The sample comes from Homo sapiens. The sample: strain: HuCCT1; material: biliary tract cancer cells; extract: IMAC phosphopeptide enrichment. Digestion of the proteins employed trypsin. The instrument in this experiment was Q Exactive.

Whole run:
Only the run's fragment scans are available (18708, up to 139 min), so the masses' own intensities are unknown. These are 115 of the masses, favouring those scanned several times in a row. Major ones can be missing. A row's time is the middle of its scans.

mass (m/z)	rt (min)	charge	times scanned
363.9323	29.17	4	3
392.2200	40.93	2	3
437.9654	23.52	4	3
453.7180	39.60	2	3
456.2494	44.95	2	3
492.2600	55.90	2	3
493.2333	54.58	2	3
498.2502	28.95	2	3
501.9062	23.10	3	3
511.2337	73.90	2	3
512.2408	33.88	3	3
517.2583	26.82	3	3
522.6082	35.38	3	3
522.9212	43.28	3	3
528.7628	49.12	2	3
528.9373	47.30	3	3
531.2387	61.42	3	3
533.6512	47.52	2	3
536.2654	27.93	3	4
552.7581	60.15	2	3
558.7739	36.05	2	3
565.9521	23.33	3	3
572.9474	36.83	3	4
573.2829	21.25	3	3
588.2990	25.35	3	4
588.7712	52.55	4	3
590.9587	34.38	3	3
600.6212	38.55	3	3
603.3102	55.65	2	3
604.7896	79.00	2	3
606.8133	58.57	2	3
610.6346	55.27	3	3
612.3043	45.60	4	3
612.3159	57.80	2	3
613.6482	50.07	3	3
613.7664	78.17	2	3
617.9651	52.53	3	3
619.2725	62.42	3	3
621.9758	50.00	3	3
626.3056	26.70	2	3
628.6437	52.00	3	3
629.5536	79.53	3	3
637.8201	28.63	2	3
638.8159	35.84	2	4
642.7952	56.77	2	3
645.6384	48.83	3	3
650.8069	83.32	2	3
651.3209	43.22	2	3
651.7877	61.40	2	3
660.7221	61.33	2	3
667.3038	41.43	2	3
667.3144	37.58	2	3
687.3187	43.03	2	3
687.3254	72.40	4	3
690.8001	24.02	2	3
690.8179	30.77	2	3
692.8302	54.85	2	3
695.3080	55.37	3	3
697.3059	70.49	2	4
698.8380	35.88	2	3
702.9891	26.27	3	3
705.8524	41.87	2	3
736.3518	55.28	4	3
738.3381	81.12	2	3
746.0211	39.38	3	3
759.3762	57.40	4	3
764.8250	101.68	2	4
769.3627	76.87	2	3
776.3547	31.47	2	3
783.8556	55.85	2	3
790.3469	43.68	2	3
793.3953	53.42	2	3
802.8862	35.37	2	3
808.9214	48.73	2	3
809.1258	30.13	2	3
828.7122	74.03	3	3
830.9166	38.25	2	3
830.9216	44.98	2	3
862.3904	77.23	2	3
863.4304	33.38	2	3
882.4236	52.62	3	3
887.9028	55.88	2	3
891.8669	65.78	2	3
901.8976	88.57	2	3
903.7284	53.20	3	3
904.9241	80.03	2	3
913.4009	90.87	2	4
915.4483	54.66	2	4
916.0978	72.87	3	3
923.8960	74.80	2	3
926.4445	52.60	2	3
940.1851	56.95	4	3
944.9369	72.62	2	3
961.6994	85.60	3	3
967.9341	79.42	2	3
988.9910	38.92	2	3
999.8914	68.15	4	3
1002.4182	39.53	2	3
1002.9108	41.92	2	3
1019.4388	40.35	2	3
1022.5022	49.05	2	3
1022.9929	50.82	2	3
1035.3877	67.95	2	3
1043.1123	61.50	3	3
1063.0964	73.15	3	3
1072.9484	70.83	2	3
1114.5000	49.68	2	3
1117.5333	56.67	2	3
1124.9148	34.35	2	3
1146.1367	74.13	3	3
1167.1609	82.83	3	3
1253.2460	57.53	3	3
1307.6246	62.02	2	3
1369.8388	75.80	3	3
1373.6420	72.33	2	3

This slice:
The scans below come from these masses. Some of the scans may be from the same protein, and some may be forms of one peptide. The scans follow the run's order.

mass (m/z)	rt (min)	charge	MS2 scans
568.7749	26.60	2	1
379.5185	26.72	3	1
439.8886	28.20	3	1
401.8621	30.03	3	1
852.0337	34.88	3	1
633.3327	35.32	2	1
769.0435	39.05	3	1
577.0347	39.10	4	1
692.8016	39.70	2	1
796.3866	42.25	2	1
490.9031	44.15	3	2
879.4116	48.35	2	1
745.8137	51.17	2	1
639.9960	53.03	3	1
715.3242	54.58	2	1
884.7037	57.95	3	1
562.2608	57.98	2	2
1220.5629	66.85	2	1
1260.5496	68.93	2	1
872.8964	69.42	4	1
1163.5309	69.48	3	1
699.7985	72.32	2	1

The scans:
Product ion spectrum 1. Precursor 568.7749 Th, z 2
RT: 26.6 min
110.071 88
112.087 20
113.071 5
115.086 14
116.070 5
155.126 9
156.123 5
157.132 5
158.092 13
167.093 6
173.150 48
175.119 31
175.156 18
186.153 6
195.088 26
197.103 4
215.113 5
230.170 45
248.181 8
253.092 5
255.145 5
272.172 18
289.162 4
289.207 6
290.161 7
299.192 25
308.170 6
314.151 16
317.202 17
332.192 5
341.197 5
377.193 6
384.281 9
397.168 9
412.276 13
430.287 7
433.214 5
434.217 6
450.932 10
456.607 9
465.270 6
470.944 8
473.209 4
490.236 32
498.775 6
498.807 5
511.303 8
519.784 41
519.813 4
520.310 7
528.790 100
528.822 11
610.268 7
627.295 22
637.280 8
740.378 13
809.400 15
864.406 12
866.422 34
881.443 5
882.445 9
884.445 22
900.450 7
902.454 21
Matched peaks:
175.119  y1
289.162  y3
433.214  y5
490.236  y6
627.295  y7
314.151  y7++
740.378  y8
397.168  b1
158.092  y1-NH3
215.113  y2-NH3
473.209  y6-NH3
610.268  y7-NH3
412.276  b2-H3PO4
332.192  b5-H3PO4++
519.784  precursor-H3PO4++
308.170  internal-IHG
110.071  imm. H
112.087  imm. R-NH3
230.170  tag ion
Best hit: [TMT6plex]-S[Phospho]IHGGSGGR (secure, 99%)
Source protein: Keratin, type I cytoskeletal 19 (KRT19, P08727) (or a close relative)

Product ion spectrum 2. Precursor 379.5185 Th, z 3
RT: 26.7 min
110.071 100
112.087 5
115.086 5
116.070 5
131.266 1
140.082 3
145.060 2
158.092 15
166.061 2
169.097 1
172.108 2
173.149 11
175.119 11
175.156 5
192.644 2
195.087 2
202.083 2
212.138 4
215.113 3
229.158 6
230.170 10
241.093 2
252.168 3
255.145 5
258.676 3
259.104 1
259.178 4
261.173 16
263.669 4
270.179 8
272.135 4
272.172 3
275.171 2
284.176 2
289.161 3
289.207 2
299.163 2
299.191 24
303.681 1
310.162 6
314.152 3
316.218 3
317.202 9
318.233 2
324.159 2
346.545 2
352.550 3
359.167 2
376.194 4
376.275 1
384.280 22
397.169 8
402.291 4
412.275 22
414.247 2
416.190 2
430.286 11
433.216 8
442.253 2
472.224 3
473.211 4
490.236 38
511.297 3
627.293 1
The same neutral mass as scan 1, in a different charge state and at about the same time. Recurring here: scan 1's b1, y1, y3, y5, y6, y7 and y7++.
Matched peaks:
175.119  y1
289.161  y3
376.194  y4
433.216  y5
490.236  y6
627.293  y7
314.152  y7++
397.169  b1
324.159  b3++
158.092  y1-NH3
215.113  y2-NH3
272.135  y3-NH3
359.167  y4-NH3
416.190  y5-NH3
472.224  y6-H2O
473.211  y6-NH3
412.275  b2-H3PO4
275.171  b3-H3PO4++
303.681  b4-H3PO4++
145.060  internal-GS
195.087  internal-HG
202.083  internal-GGS
259.104  internal-GGSG
110.071  imm. H
112.087  imm. R-NH3
230.170  tag ion
Best hit: [TMT6plex]-S[Phospho]IHGGSGGR (secure, 99%)
Source protein: Keratin, type I cytoskeletal 19 (KRT19, P08727) (or a close relative)

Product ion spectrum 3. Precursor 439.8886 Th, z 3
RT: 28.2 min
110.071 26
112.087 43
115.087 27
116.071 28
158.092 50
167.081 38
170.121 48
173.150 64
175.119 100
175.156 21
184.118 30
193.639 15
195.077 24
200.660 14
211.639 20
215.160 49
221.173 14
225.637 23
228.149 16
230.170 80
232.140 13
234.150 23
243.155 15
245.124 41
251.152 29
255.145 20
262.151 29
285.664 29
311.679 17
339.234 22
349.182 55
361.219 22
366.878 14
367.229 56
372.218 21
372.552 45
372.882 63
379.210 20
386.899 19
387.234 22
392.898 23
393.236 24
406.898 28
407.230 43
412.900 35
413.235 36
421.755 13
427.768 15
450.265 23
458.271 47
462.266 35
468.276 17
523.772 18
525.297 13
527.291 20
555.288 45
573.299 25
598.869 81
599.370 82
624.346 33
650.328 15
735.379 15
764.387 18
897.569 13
Matched peaks:
175.119  y1
262.151  y2
361.219  y3
458.271  y4
367.229  b1
184.118  b1++
468.276  b2
158.092  y1-NH3
245.124  y2-NH3
527.291  y5-H3PO4
624.346  y6-H3PO4
450.265  b2-H2O
225.637  b2-H2O++
339.234  a1
407.230  precursor-H3PO4+++
110.071  imm. H
112.087  imm. R-NH3
230.170  tag ion
Best hit: [TMT6plex]-HTQPS[Phospho]PVSR (secure, 98%)
Source protein: PDZ domain-containing protein 2 (PDZD2, O15018)

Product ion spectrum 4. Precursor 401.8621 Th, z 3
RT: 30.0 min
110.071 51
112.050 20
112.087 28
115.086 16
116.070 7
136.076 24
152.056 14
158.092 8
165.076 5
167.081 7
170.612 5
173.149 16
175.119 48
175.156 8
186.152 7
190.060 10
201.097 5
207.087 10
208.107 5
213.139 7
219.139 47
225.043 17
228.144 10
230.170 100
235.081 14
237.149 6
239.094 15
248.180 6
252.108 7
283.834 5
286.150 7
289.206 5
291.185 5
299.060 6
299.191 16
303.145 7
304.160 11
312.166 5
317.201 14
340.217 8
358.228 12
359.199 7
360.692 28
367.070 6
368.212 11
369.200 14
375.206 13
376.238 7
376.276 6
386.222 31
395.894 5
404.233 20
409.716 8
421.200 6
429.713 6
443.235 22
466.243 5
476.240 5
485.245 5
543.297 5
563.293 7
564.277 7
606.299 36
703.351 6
Matched peaks:
175.119  y1
304.160  y2
312.166  y4++
360.692  y5++
317.201  b1
158.092  y1-NH3
286.150  y2-H2O
443.235  y3-NH3
606.299  y4-NH3
703.351  y5-NH3
386.222  b2-H3PO4
466.243  b6-H3PO4++
289.206  a1
369.200  precursor-H3PO4+++
112.087  imm. R-NH3
136.076  imm. Y
230.170  tag ion
Best hit: [TMT6plex]-SS[Phospho]PYRER (probable, 85%) / [TMT6plex]-S[Phospho]SPYRER (outside chance, 5%)
The fragments leave the site open.
Source protein: Histone-lysine N-methyltransferase SETD2 (SETD2, Q9BYW2)

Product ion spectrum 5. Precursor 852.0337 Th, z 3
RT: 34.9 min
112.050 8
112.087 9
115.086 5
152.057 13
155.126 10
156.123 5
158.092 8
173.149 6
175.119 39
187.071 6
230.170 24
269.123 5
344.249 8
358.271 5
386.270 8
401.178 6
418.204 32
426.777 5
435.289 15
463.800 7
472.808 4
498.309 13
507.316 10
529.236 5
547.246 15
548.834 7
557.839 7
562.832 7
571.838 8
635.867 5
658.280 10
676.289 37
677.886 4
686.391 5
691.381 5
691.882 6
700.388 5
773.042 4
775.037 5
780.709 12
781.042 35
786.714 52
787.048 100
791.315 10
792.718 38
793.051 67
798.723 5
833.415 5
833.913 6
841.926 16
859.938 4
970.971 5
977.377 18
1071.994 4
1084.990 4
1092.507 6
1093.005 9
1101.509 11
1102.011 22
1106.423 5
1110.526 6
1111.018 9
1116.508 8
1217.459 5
Matched peaks:
175.119  y1
418.204  y4
547.246  y5
676.289  y6
791.315  y7
977.377  y9
1106.423  y10
386.270  b1
158.092  y1-NH3
401.178  y4-NH3
529.236  y5-H2O
658.280  y6-H2O
1217.459  y11-NH3
435.289  b4-H3PO4++
463.800  b5-H3PO4++
112.087  imm. R-NH3
230.170  tag ion
Best hit: [TMT6plex]-RK[TMT6plex]GS[Phospho]GS[Phospho]EQEGEDEEGGER (secure, 99%)
Source protein: RNA polymerase-associated protein CTR9 homolog (CTR9, Q6PD62)

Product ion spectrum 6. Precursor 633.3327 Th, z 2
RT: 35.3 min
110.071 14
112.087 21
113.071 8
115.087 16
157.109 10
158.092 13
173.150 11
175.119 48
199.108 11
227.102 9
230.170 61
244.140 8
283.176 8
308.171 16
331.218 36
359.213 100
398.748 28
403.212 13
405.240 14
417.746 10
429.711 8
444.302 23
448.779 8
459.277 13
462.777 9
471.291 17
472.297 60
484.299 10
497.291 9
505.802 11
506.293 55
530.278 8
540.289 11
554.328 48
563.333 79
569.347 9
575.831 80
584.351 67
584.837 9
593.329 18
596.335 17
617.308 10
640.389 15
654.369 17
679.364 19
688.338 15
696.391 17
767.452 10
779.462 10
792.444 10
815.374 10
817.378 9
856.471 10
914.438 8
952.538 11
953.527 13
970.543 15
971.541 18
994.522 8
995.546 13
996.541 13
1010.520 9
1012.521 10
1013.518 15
Matched peaks:
175.119  y1
359.213  b1
472.297  b2
569.347  b3
640.389  b4
398.748  b5++
462.777  b6++
157.109  y1-H2O
158.092  y1-NH3
244.140  y2-H3PO4
696.391  y6-H3PO4
405.240  y7-H3PO4++
779.462  b5-NH3
497.291  b7-H3PO4++
331.218  a1
444.302  a2
112.087  imm. R-NH3
230.170  tag ion
Best hit: [TMT6plex]-EIPARQS[Phospho]R (secure, 99%)
Source protein: Rap guanine nucleotide exchange factor 6 (RAPGEF6, Q8TEU7)

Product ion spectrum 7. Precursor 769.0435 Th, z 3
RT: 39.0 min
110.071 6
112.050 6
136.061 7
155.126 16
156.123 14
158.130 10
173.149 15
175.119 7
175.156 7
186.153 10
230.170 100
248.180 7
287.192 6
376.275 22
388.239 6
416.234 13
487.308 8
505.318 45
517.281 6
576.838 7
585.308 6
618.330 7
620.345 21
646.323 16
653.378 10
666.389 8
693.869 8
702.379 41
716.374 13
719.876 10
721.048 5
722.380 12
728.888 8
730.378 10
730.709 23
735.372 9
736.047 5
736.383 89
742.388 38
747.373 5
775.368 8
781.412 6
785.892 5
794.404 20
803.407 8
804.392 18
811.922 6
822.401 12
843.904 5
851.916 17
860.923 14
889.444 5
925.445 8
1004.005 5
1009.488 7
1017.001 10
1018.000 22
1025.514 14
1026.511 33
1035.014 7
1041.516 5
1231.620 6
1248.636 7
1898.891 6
Matched peaks:
376.275  y1
505.318  y2
620.345  y3
735.372  y4
287.192  b1
416.234  b2
517.281  b3
646.323  b4
775.368  b5
702.379  b8++
487.308  y2-H2O
804.392  y5-H3PO4
781.412  y9-H3PO4++
693.869  b8-NH3++
794.404  b10-H3PO4++
851.916  b11-H3PO4++
388.239  a2
618.330  a4
747.373  a5
736.383  precursor-H3PO4+++
230.170  tag ion
Best hit: [TMT6plex]-GETEERK[TMT6plex]DS[Phospho]DDEK[TMT6plex] (secure, 99%)
Source protein: GTPase-activating protein and VPS9 domain-containing protein 1 (GAPVD1, Q14C86)

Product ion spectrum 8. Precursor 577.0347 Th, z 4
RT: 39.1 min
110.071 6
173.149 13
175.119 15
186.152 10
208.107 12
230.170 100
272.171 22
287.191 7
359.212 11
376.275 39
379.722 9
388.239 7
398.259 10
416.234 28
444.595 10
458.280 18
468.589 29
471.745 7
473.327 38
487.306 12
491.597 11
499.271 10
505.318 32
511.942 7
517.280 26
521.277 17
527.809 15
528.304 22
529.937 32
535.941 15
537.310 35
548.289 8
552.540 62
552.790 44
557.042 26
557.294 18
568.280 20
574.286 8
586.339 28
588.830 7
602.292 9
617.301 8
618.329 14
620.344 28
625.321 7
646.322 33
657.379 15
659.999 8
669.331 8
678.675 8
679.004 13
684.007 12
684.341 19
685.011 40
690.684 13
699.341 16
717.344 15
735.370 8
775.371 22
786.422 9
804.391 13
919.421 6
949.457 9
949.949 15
The same neutral mass as scan 7, at another charge and at about the same time. Recurring here: scan 7's b2, b3, b4, b5, y1, y2, y3 and y4.
Matched peaks:
376.275  y1
505.318  y2
620.344  y3
735.370  y4
287.191  b1
416.234  b2
517.280  b3
646.322  b4
775.371  b5
468.589  b8+++
487.306  y2-H2O
804.391  y5-H3PO4
919.421  y6-H3PO4
499.271  b3-H2O
388.239  a2
618.329  a4
552.540  precursor-H3PO4++++
230.170  tag ion
552.790  precursor-H3PO4++++ isotope
Best hit: [TMT6plex]-GETEERK[TMT6plex]DS[Phospho]DDEK[TMT6plex] (secure, 99%)
Source protein: GTPase-activating protein and VPS9 domain-containing protein 1 (GAPVD1, Q14C86)

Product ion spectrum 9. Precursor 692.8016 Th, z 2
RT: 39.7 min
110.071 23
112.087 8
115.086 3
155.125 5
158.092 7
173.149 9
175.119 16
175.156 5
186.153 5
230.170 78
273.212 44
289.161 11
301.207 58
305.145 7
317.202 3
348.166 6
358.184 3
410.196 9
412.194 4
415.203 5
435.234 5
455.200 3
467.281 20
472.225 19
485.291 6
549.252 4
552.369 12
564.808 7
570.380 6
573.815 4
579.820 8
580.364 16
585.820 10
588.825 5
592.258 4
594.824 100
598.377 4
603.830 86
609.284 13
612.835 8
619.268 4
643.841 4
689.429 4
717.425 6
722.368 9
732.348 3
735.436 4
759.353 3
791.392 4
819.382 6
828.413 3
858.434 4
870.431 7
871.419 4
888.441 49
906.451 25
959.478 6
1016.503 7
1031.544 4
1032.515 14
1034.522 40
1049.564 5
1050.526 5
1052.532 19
Matched peaks:
175.119  y1
289.161  y3
301.207  b1
158.092  y1-NH3
358.184  y4-H3PO4
415.203  y5-H3PO4
472.225  y6-H3PO4
609.284  y7-H3PO4
305.145  y7-H3PO4++
722.368  y8-H3PO4
467.281  b3-H3PO4
580.364  b4-H3PO4
717.425  b5-H3PO4
273.212  a1
110.071  imm. H
112.087  imm. R-NH3
230.170  tag ion
Best hit: [TMT6plex]-APS[Phospho]IHGGS[Phospho]GGR (secure, 99%)
Source protein: Keratin, type I cytoskeletal 19 (KRT19, P08727) (or a close relative)

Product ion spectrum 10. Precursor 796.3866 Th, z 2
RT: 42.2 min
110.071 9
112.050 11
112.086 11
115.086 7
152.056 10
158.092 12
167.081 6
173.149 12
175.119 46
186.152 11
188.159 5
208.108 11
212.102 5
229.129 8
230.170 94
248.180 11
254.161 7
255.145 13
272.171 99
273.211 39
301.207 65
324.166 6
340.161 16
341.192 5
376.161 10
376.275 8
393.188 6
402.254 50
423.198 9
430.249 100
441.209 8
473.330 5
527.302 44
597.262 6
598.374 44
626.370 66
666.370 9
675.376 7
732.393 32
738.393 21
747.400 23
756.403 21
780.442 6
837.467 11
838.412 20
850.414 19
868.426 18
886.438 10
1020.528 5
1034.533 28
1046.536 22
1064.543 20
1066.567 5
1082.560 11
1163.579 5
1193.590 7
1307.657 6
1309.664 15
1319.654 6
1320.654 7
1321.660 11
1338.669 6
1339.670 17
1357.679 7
Matched peaks:
175.119  y1
272.171  y2
301.207  b1
430.249  b2
527.302  b3
626.370  b4
780.442  b6
837.467  b7
1066.567  b9
158.092  y1-NH3
254.161  y2-H2O
255.145  y2-NH3
341.192  y3-H3PO4
868.426  y9-H3PO4
1064.543  y11-H3PO4
1193.590  y12-H3PO4
273.211  a1
402.254  a2
598.374  a4
747.400  precursor-H3PO4++
212.102  internal-PGG
340.161  internal-PGGQ
441.209  internal-PGGQT
112.086  imm. R-NH3
230.170  tag ion
Best hit: [TMT6plex]-AEPVPGGQTSS[Phospho]PR (secure, 98%)
Source protein: PDZ domain-containing protein 2 (PDZD2, O15018)

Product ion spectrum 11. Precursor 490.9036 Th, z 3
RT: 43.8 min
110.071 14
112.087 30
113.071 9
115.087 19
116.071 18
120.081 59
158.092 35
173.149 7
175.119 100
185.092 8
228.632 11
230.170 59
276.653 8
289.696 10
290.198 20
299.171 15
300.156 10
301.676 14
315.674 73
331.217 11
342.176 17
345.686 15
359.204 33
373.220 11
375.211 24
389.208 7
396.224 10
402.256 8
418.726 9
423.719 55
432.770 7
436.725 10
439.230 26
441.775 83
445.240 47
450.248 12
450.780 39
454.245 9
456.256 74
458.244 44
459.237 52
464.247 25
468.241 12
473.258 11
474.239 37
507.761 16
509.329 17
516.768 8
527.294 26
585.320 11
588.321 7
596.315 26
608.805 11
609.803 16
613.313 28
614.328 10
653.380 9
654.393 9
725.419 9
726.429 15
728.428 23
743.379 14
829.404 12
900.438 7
Matched peaks:
175.119  y1
359.204  y3
456.256  y4
228.632  y4++
527.294  y5
474.239  b2
315.674  b3++
389.208  b4++
158.092  y1-NH3
342.176  y3-NH3
439.230  y4-NH3
596.315  y6-H3PO4
743.379  y7-H3PO4
450.248  y8-H3PO4++
613.313  b3-NH3
423.719  b5-H3PO4++
459.237  b6-H3PO4++
507.761  b7-H3PO4++
331.217  a1
458.244  precursor-H3PO4+++
185.092  internal-PS
112.087  imm. R-NH3
120.081  imm. F
230.170  tag ion
Best hit: [TMT6plex]-EDRFS[Phospho]APPSR (secure, 99%)
Source protein: YLP motif-containing protein 1 (YLPM1, P49750)

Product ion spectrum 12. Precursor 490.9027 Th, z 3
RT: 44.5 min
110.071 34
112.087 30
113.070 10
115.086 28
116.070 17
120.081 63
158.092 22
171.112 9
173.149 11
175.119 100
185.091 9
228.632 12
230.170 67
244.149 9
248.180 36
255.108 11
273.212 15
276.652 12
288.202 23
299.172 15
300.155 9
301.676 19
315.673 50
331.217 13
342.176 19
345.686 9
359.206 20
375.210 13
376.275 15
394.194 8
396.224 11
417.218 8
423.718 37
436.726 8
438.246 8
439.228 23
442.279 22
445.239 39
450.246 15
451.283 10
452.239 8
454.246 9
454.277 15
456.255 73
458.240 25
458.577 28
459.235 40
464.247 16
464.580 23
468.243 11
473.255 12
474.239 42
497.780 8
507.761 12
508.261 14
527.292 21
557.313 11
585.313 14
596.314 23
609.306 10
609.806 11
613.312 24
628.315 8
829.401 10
The same precursor as scan 11. The peaks in common include scan 11's b2, b3++, y1, y4, y4++ and y5.
Matched peaks:
175.119  y1
456.255  y4
228.632  y4++
527.292  y5
474.239  b2
315.673  b3++
158.092  y1-NH3
342.176  y3-NH3
438.246  y4-H2O
439.228  y4-NH3
596.314  y6-H3PO4
450.246  y8-H3PO4++
613.312  b3-NH3
423.718  b5-H3PO4++
459.235  b6-H3PO4++
507.761  b7-H3PO4++
331.217  a1
458.240  precursor-H3PO4+++
185.091  internal-PS
112.087  imm. R-NH3
120.081  imm. F
230.170  tag ion
458.577  precursor-H3PO4+++ isotope
508.261  b7-H3PO4++ isotope
Best hit: [TMT6plex]-EDRFS[Phospho]APPSR (secure, 99%)
Source protein: YLP motif-containing protein 1 (YLPM1, P49750)

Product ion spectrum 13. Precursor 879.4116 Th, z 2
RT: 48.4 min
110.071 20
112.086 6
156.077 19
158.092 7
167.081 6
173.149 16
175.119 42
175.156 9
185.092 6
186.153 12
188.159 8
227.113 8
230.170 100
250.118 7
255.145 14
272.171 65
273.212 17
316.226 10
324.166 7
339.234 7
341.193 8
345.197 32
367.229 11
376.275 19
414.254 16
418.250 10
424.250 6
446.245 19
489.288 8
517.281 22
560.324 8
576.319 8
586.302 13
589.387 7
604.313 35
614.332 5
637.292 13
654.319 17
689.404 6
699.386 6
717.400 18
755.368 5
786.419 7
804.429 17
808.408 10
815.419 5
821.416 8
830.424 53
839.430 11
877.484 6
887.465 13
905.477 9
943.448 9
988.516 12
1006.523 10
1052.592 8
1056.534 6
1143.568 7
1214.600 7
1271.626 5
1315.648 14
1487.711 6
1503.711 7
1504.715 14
Matched peaks:
175.119  y1
272.171  y2
345.197  b1
446.245  b2
517.281  b3
604.313  b4
717.400  b5
804.429  b6
905.477  b7
1006.523  b8
158.092  y1-NH3
255.145  y2-NH3
341.193  y3-H3PO4
654.319  y6-H3PO4
755.368  y7-H3PO4
943.448  y9-H3PO4
1056.534  y10-H3PO4
1143.568  y11-H3PO4
1214.600  y12-H3PO4
1315.648  y13-H3PO4
586.302  b4-H2O
699.386  b5-H2O
786.419  b6-H2O
887.465  b7-H2O
988.516  b8-H2O
418.250  a2
489.288  a3
576.319  a4
689.404  a5
877.484  a7
830.424  precursor-H3PO4++
167.081  internal-PS-H2O
185.092  internal-PS
112.086  imm. R-NH3
230.170  tag ion
Best hit: [TMT6plex]-DTASLSTTPSES[Phospho]PR (secure, 98%)
Source protein: Gephyrin (GPHN, Q9NQX3)

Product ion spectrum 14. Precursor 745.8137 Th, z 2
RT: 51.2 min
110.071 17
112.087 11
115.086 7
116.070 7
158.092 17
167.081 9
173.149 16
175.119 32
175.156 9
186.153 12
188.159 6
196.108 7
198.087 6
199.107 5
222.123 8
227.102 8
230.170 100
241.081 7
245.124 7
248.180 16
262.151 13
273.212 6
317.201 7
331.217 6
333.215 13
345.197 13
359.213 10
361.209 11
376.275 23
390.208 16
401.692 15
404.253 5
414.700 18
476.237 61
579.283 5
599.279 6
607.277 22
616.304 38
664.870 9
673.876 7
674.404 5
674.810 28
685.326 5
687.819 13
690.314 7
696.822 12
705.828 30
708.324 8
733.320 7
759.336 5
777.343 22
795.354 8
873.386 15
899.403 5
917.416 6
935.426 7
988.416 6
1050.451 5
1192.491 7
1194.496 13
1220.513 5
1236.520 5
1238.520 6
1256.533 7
Matched peaks:
175.119  y1
262.151  y2
390.208  y3
616.304  y5
361.209  b1
476.237  b2
607.277  b3
708.324  b4
158.092  y1-NH3
245.124  y2-NH3
599.279  y5-NH3
685.326  y6-H3PO4
917.416  y8-H3PO4
690.314  b4-H2O
777.343  b5-H3PO4
333.215  a1
579.283  a3
696.822  precursor-H3PO4++
112.087  imm. R-NH3
230.170  tag ion
Best hit: [TMT6plex]-MDMTS[Phospho]PEQSR (secure, 99%)
Source protein: Chromosome alignment-maintaining phosphoprotein 1 (CHAMP1, Q96JM3)

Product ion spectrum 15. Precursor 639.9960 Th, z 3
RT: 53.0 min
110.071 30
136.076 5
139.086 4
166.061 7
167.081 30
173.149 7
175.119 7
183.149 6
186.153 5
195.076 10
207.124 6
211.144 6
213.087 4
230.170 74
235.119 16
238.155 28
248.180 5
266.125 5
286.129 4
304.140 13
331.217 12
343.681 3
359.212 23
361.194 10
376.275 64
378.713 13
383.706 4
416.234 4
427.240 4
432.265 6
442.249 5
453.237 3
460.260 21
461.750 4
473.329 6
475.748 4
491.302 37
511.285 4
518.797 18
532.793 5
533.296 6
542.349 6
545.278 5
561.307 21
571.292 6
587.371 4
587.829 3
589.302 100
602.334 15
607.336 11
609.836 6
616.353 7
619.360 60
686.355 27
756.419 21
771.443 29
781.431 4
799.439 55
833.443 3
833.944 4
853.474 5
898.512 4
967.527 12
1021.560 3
Matched peaks:
376.275  y1
491.302  y2
619.360  y3
756.419  y4
378.713  y4++
853.474  y5
427.240  y5++
359.212  b1
460.260  b2
589.302  b3
686.355  b4
799.439  b5
898.512  b6
602.334  y3-NH3
461.750  y6-H3PO4++
1021.560  y7-H3PO4
511.285  y7-H3PO4++
616.353  y9-H3PO4++
442.249  b2-H2O
571.292  b3-H2O
781.431  b5-H2O
967.527  b7-H3PO4
331.217  a1
432.265  a2
561.307  a3
771.443  a5
607.336  precursor-H3PO4+++
183.149  internal-PL-CO
207.124  internal-PH-CO
211.144  internal-PL
235.119  internal-PH
266.125  internal-HQ
110.071  imm. H
230.170  tag ion
Best hit: [TMT6plex]-ETEPLVS[Phospho]PHQDK[TMT6plex] (secure, 99%)
Source protein: Histone-lysine N-methyltransferase SETD2 (SETD2, Q9BYW2)

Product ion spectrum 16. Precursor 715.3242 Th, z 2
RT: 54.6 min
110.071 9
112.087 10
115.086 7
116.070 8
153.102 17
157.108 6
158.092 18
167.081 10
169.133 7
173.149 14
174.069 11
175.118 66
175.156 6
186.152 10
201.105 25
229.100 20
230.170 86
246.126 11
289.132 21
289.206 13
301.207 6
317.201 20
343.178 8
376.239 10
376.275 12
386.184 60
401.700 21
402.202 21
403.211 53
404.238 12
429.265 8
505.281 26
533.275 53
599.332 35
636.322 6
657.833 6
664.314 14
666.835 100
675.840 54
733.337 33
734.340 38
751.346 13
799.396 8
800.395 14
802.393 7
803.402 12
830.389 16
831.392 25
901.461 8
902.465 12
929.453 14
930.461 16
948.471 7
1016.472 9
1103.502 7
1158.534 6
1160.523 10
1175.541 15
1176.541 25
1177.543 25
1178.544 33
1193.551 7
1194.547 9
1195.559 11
Matched peaks:
175.118  y1
403.211  y3
599.332  y5
317.201  b1
533.275  b3
664.314  b4
157.108  y1-H2O
158.092  y1-NH3
289.132  y2-NH3
386.184  y3-NH3
799.396  y7-H3PO4
733.337  b5-H3PO4
830.389  b6-H3PO4
929.453  b7-H3PO4
289.206  a1
376.239  a2
505.281  a3
636.322  a4
112.087  imm. R-NH3
230.170  tag ion
930.461  b7-H3PO4 isotope
Best hit: [TMT6plex]-SSEMS[Phospho]PVPMR (secure, 99%)
Source protein: Rap guanine nucleotide exchange factor 6 (RAPGEF6, Q8TEU7)

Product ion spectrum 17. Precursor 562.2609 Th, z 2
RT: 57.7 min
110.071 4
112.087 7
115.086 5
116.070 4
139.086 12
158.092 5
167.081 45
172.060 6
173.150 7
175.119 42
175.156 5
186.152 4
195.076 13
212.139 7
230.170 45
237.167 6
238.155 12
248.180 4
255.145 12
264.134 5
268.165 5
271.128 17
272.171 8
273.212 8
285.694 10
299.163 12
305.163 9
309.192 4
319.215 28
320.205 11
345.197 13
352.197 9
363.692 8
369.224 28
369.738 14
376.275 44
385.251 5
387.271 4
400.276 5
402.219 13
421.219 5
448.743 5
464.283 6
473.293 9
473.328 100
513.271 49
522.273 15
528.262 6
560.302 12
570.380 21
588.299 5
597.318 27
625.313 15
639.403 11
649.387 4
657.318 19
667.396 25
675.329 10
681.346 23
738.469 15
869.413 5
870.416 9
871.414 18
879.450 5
Matched peaks:
175.119  y1
272.171  y2
369.224  y3
345.197  b1
402.219  b2
588.299  b3
158.092  y1-NH3
255.145  y2-NH3
352.197  y3-NH3
681.346  y6-H3PO4
657.318  b4-H3PO4
560.302  a3
513.271  precursor-H3PO4++
112.087  imm. R-NH3
230.170  tag ion
Best hit: [TMT6plex]-DGWS[Phospho]PPR (secure, 99%)
Source protein: PDZ domain-containing protein 2 (PDZD2, O15018)

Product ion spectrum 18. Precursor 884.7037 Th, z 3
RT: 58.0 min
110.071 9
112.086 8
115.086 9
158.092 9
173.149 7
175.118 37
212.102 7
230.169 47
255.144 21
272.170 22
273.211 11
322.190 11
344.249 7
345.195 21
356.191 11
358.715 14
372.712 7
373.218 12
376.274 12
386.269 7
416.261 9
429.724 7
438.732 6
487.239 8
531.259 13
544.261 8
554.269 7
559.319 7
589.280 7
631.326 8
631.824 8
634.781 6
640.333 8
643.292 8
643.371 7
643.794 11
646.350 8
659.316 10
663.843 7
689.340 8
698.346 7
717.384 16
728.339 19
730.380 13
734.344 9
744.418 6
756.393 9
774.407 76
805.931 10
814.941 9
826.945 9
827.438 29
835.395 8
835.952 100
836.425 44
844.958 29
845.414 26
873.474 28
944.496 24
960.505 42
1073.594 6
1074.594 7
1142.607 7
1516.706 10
Matched peaks:
175.118  y1
272.170  y2
373.218  y3
559.319  y5
717.384  y7
774.407  y8
873.474  y9
960.505  y10
1073.594  y11
386.269  b1
158.092  y1-NH3
255.144  y2-NH3
356.191  y3-NH3
756.393  y8-H2O
1142.607  y12-H3PO4
643.371  b4-H3PO4
322.190  b4-H3PO4++
744.418  b5-H3PO4
372.712  b5-H3PO4++
112.086  imm. R-NH3
230.169  tag ion
1074.594  y11 isotope
Best hit: [TMT6plex]-RTSS[Phospho]TC[Carbamidomethyl]S[Phospho]NES[Phospho]LSVGGTSVTPR (uncertain, 40%) / [TMT6plex]-RTS[Phospho]STC[Carbamidomethyl]S[Phospho]NES[Phospho]LSVGGTSVTPR (outside chance, 30%) / [TMT6plex]-RT[Phospho]SSTC[Carbamidomethyl]S[Phospho]NES[Phospho]LSVGGTSVTPR (outside chance, 20%)
The fragments leave the site open.
Source protein: TBC1 domain family member 4 (TBC1D4, O60343)

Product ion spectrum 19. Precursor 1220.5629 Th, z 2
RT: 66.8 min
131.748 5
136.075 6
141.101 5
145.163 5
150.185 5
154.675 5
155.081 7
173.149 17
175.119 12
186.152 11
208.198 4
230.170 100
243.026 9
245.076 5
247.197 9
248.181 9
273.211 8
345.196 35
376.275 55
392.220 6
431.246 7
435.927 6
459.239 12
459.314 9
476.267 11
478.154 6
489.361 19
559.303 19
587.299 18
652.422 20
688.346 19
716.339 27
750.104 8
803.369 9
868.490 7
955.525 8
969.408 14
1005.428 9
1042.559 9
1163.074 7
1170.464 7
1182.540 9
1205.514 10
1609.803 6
Matched peaks:
376.275  y1
489.361  y2
652.422  y3
868.490  y5
955.525  y6
345.196  b1
459.239  b2
587.299  b3
716.339  b4
803.369  b5
1005.428  b7
1205.514  b9
431.246  a2
559.303  a3
688.346  a4
136.075  imm. Y
230.170  tag ion
Best hit: [TMT6plex]-DNQESSDAELS[Phospho]SSEYIK[TMT6plex] (favoured, 75%) / [TMT6plex]-DNQESS[Phospho]DAELSSSEYIK[TMT6plex] (outside chance, 15%)
The fragments leave the site open.
Source protein: Chromosome alignment-maintaining phosphoprotein 1 (CHAMP1, Q96JM3)

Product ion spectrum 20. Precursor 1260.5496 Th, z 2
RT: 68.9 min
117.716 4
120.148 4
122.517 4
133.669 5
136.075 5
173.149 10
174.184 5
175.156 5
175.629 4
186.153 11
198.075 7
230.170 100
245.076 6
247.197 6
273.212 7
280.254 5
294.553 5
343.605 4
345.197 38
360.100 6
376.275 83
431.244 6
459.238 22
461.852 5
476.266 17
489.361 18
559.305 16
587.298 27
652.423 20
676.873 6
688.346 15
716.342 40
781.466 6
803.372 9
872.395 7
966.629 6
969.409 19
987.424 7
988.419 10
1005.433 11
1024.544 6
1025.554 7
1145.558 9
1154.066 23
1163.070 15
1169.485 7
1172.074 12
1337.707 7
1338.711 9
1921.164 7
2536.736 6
Matched peaks:
376.275  y1
489.361  y2
652.423  y3
781.466  y4
345.197  b1
459.238  b2
587.298  b3
716.342  b4
803.372  b5
1024.544  y7-H3PO4
1337.707  y10-H3PO4
872.395  b6-H3PO4
987.424  b7-H3PO4
431.244  a2
559.305  a3
688.346  a4
136.075  imm. Y
230.170  tag ion
1025.554  y7-H3PO4 isotope
1338.711  y10-H3PO4 isotope
Best hit: [TMT6plex]-DNQESS[Phospho]DAELS[Phospho]SSEYIK[TMT6plex] (outside chance, 35%) / [TMT6plex]-DNQESS[Phospho]DAELSSS[Phospho]EYIK[TMT6plex] (outside chance, 30%) / [TMT6plex]-DNQESS[Phospho]DAELSS[Phospho]SEYIK[TMT6plex] (outside chance, 20%) / [TMT6plex]-DNQESSDAELS[Phospho]SS[Phospho]EYIK[TMT6plex] (outside chance, 5%)
The fragments leave the site open.
Source protein: Chromosome alignment-maintaining phosphoprotein 1 (CHAMP1, Q96JM3)

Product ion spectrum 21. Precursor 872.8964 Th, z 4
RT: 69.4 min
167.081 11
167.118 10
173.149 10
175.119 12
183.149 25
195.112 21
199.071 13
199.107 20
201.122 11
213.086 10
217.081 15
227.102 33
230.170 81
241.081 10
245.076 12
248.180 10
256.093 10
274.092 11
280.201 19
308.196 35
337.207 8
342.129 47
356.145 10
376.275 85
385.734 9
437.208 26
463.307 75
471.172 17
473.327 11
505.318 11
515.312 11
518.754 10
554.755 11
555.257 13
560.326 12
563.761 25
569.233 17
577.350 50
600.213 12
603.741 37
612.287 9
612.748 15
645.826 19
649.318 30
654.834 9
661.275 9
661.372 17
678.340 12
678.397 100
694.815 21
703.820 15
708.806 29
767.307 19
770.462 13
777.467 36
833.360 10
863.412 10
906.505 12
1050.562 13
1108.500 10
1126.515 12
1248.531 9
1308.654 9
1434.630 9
Matched peaks:
376.275  y1
463.307  y2
577.350  y3
678.397  y4
777.467  y5
906.505  y6
1050.562  y8
1308.654  y10
515.312  b2
560.326  y3-NH3
661.372  y4-NH3
645.826  y10-H2O++
703.820  y11-NH3++
437.208  b5-H3PO4++
569.233  b7-H3PO4++
612.748  b8-H3PO4++
661.275  b9-H3PO4++
1434.630  b10-H3PO4
167.118  internal-PP-CO
195.112  internal-PP
199.071  internal-SE-H2O
199.107  internal-PE-CO
201.122  internal-VT
217.081  internal-SE
227.102  internal-PE
245.076  internal-ED
308.196  internal-PLP
342.129  internal-PED
471.172  internal-PEDE
600.213  internal-PEDEE
649.318  internal-PPLPED
230.170  tag ion
Best hit: [TMT6plex]-EREC[Carbamidomethyl]S[Phospho]PS[Phospho]SPLPPLPEDEEGSEVTNSK[TMT6plex] (favoured, 65%) / [TMT6plex]-EREC[Carbamidomethyl]S[Phospho]PSS[Phospho]PLPPLPEDEEGSEVTNSK[TMT6plex] (outside chance, 30%)
The fragments leave the site open.
Source protein: Protein lin-37 homolog (LIN37, Q96GY3)

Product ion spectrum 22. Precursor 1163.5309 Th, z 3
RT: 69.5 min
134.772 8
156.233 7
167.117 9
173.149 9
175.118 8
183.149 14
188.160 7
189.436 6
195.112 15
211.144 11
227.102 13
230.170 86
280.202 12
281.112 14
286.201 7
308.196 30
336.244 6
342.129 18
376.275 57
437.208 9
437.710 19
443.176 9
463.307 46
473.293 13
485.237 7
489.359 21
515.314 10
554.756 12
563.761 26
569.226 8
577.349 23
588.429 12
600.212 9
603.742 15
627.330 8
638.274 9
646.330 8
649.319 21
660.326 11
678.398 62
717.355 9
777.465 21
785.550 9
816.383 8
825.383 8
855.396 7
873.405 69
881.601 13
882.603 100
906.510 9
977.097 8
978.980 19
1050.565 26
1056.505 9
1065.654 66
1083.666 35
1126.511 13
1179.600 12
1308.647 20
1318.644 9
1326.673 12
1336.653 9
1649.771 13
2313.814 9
Matched peaks:
376.275  y1
463.307  y2
577.349  y3
678.398  y4
777.465  y5
906.510  y6
1050.565  y8
1179.600  y9
1308.647  y10
1649.771  y13
825.383  y13++
978.980  y16++
515.314  b2
816.383  y13-H2O++
627.330  b3-NH3
873.405  b5-H3PO4
437.208  b5-H3PO4++
308.196  internal-PLP
342.129  internal-PED
600.212  internal-PEDEE
649.319  internal-PPLPED
230.170  tag ion
Best hit: [TMT6plex]-EREC[Carbamidomethyl]S[Phospho]PSS[Phospho]PLPPLPEDEEGSEVTNSK[TMT6plex] (uncertain, 50%) / [TMT6plex]-EREC[Carbamidomethyl]S[Phospho]PS[Phospho]SPLPPLPEDEEGSEVTNSK[TMT6plex] (uncertain, 40%)
The fragments leave the site open.
Source protein: Protein lin-37 homolog (LIN37, Q96GY3)

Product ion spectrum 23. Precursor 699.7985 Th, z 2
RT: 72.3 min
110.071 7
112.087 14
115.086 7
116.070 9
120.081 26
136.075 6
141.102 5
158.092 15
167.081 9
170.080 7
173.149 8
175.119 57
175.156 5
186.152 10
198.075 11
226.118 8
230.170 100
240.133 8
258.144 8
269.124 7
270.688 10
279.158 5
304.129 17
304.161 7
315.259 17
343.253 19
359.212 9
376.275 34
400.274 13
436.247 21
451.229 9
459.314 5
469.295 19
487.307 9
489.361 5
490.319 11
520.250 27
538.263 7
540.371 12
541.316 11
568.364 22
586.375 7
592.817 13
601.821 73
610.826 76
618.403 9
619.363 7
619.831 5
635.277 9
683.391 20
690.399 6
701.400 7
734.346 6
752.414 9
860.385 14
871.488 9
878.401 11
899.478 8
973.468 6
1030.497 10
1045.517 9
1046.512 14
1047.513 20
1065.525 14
Matched peaks:
175.119  y1
304.161  y2
451.229  y3
343.253  b1
400.274  b2
158.092  y1-NH3
520.250  y4-H3PO4
635.277  y5-H3PO4
734.346  y6-H3PO4
469.295  b3-H3PO4
568.364  b4-H3PO4
683.391  b5-H3PO4
315.259  a1
112.087  imm. R-NH3
120.081  imm. F
230.170  tag ion
Best hit: [TMT6plex]-LGS[Phospho]VDS[Phospho]FER (secure, 99%)
Source protein: TBC1 domain family member 4 (TBC1D4, O60343)

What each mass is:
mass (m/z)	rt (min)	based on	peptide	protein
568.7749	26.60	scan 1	[TMT6plex]-S[Phospho]IHGGSGGR	KRT19 (or a close relative)
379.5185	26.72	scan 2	[TMT6plex]-S[Phospho]IHGGSGGR	KRT19 (or a close relative)
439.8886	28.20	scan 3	[TMT6plex]-HTQPS[Phospho]PVSR	PDZD2
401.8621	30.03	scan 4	[TMT6plex]-SS[Phospho]PYRER (site uncertain)	SETD2
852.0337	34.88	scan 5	[TMT6plex]-RK[TMT6plex]GS[Phospho]GS[Phospho]EQEGEDEEGGER	CTR9
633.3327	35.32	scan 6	[TMT6plex]-EIPARQS[Phospho]R	RAPGEF6
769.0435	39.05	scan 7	[TMT6plex]-GETEERK[TMT6plex]DS[Phospho]DDEK[TMT6plex]	GAPVD1
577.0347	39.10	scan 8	[TMT6plex]-GETEERK[TMT6plex]DS[Phospho]DDEK[TMT6plex]	GAPVD1
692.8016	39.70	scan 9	[TMT6plex]-APS[Phospho]IHGGS[Phospho]GGR	KRT19 (or a close relative)
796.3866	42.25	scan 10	[TMT6plex]-AEPVPGGQTSS[Phospho]PR	PDZD2
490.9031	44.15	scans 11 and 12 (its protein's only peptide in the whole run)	[TMT6plex]-EDRFS[Phospho]APPSR	YLPM1 (rests on one peptide)
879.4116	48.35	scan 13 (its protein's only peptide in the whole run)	[TMT6plex]-DTASLSTTPSES[Phospho]PR	GPHN (rests on one peptide)
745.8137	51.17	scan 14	[TMT6plex]-MDMTS[Phospho]PEQSR	CHAMP1
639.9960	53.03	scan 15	[TMT6plex]-ETEPLVS[Phospho]PHQDK[TMT6plex]	SETD2
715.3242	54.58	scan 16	[TMT6plex]-SSEMS[Phospho]PVPMR	RAPGEF6
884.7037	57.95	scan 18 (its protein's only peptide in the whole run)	[TMT6plex]-RTSS[Phospho]TC[Carbamidomethyl]S[Phospho]NES[Phospho]LSVGGTSVTPR (site uncertain)	TBC1D4 (rests on one peptide)
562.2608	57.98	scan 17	[TMT6plex]-DGWS[Phospho]PPR	PDZD2
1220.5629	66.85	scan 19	[TMT6plex]-DNQESSDAELS[Phospho]SSEYIK[TMT6plex] (site uncertain)	CHAMP1
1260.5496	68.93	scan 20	[TMT6plex]-DNQESS[Phospho]DAELS[Phospho]SSEYIK[TMT6plex] (site uncertain)	CHAMP1
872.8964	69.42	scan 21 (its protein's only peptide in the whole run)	[TMT6plex]-EREC[Carbamidomethyl]S[Phospho]PS[Phospho]SPLPPLPEDEEGSEVTNSK[TMT6plex] (site uncertain)	LIN37 (rests on one peptide)
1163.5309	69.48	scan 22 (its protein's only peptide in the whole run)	[TMT6plex]-EREC[Carbamidomethyl]S[Phospho]PSS[Phospho]PLPPLPEDEEGSEVTNSK[TMT6plex] (site uncertain)	LIN37 (rests on one peptide)
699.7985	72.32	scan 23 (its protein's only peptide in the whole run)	[TMT6plex]-LGS[Phospho]VDS[Phospho]FER	TBC1D4 (rests on one peptide)

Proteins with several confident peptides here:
- Scans 1, 2 and 9: 2 peptides of Keratin, type I cytoskeletal 19 (KRT19, P08727). These scans cover residues 33-43 of its 400 residues.
- Scans 3, 10 and 17: 3 peptides of PDZ domain-containing protein 2 (PDZD2, O15018). These scans cover residues 1472-1484, 1575-1581 and 2471-2479 of its 2839 residues.
- Scans 4 and 15: 2 peptides of Histone-lysine N-methyltransferase SETD2 (SETD2, Q9BYW2). These scans cover residues 437-443 and 748-759 of its 2564 residues.
- Scans 6 and 16: 2 peptides of Rap guanine nucleotide exchange factor 6 (RAPGEF6, Q8TEU7). These scans cover residues 132-139 and 1153-1162 of its 1601 residues.
- Scans 14, 19 and 20: 2 peptides of Chromosome alignment-maintaining phosphoprotein 1 (CHAMP1, Q96JM3). These scans cover residues 622-638 and 671-680 of its 812 residues.
- Scans 18 and 23: 2 peptides of TBC1 domain family member 4 (TBC1D4, O60343). These scans cover residues 586-594 and 748-768 of its 1298 residues.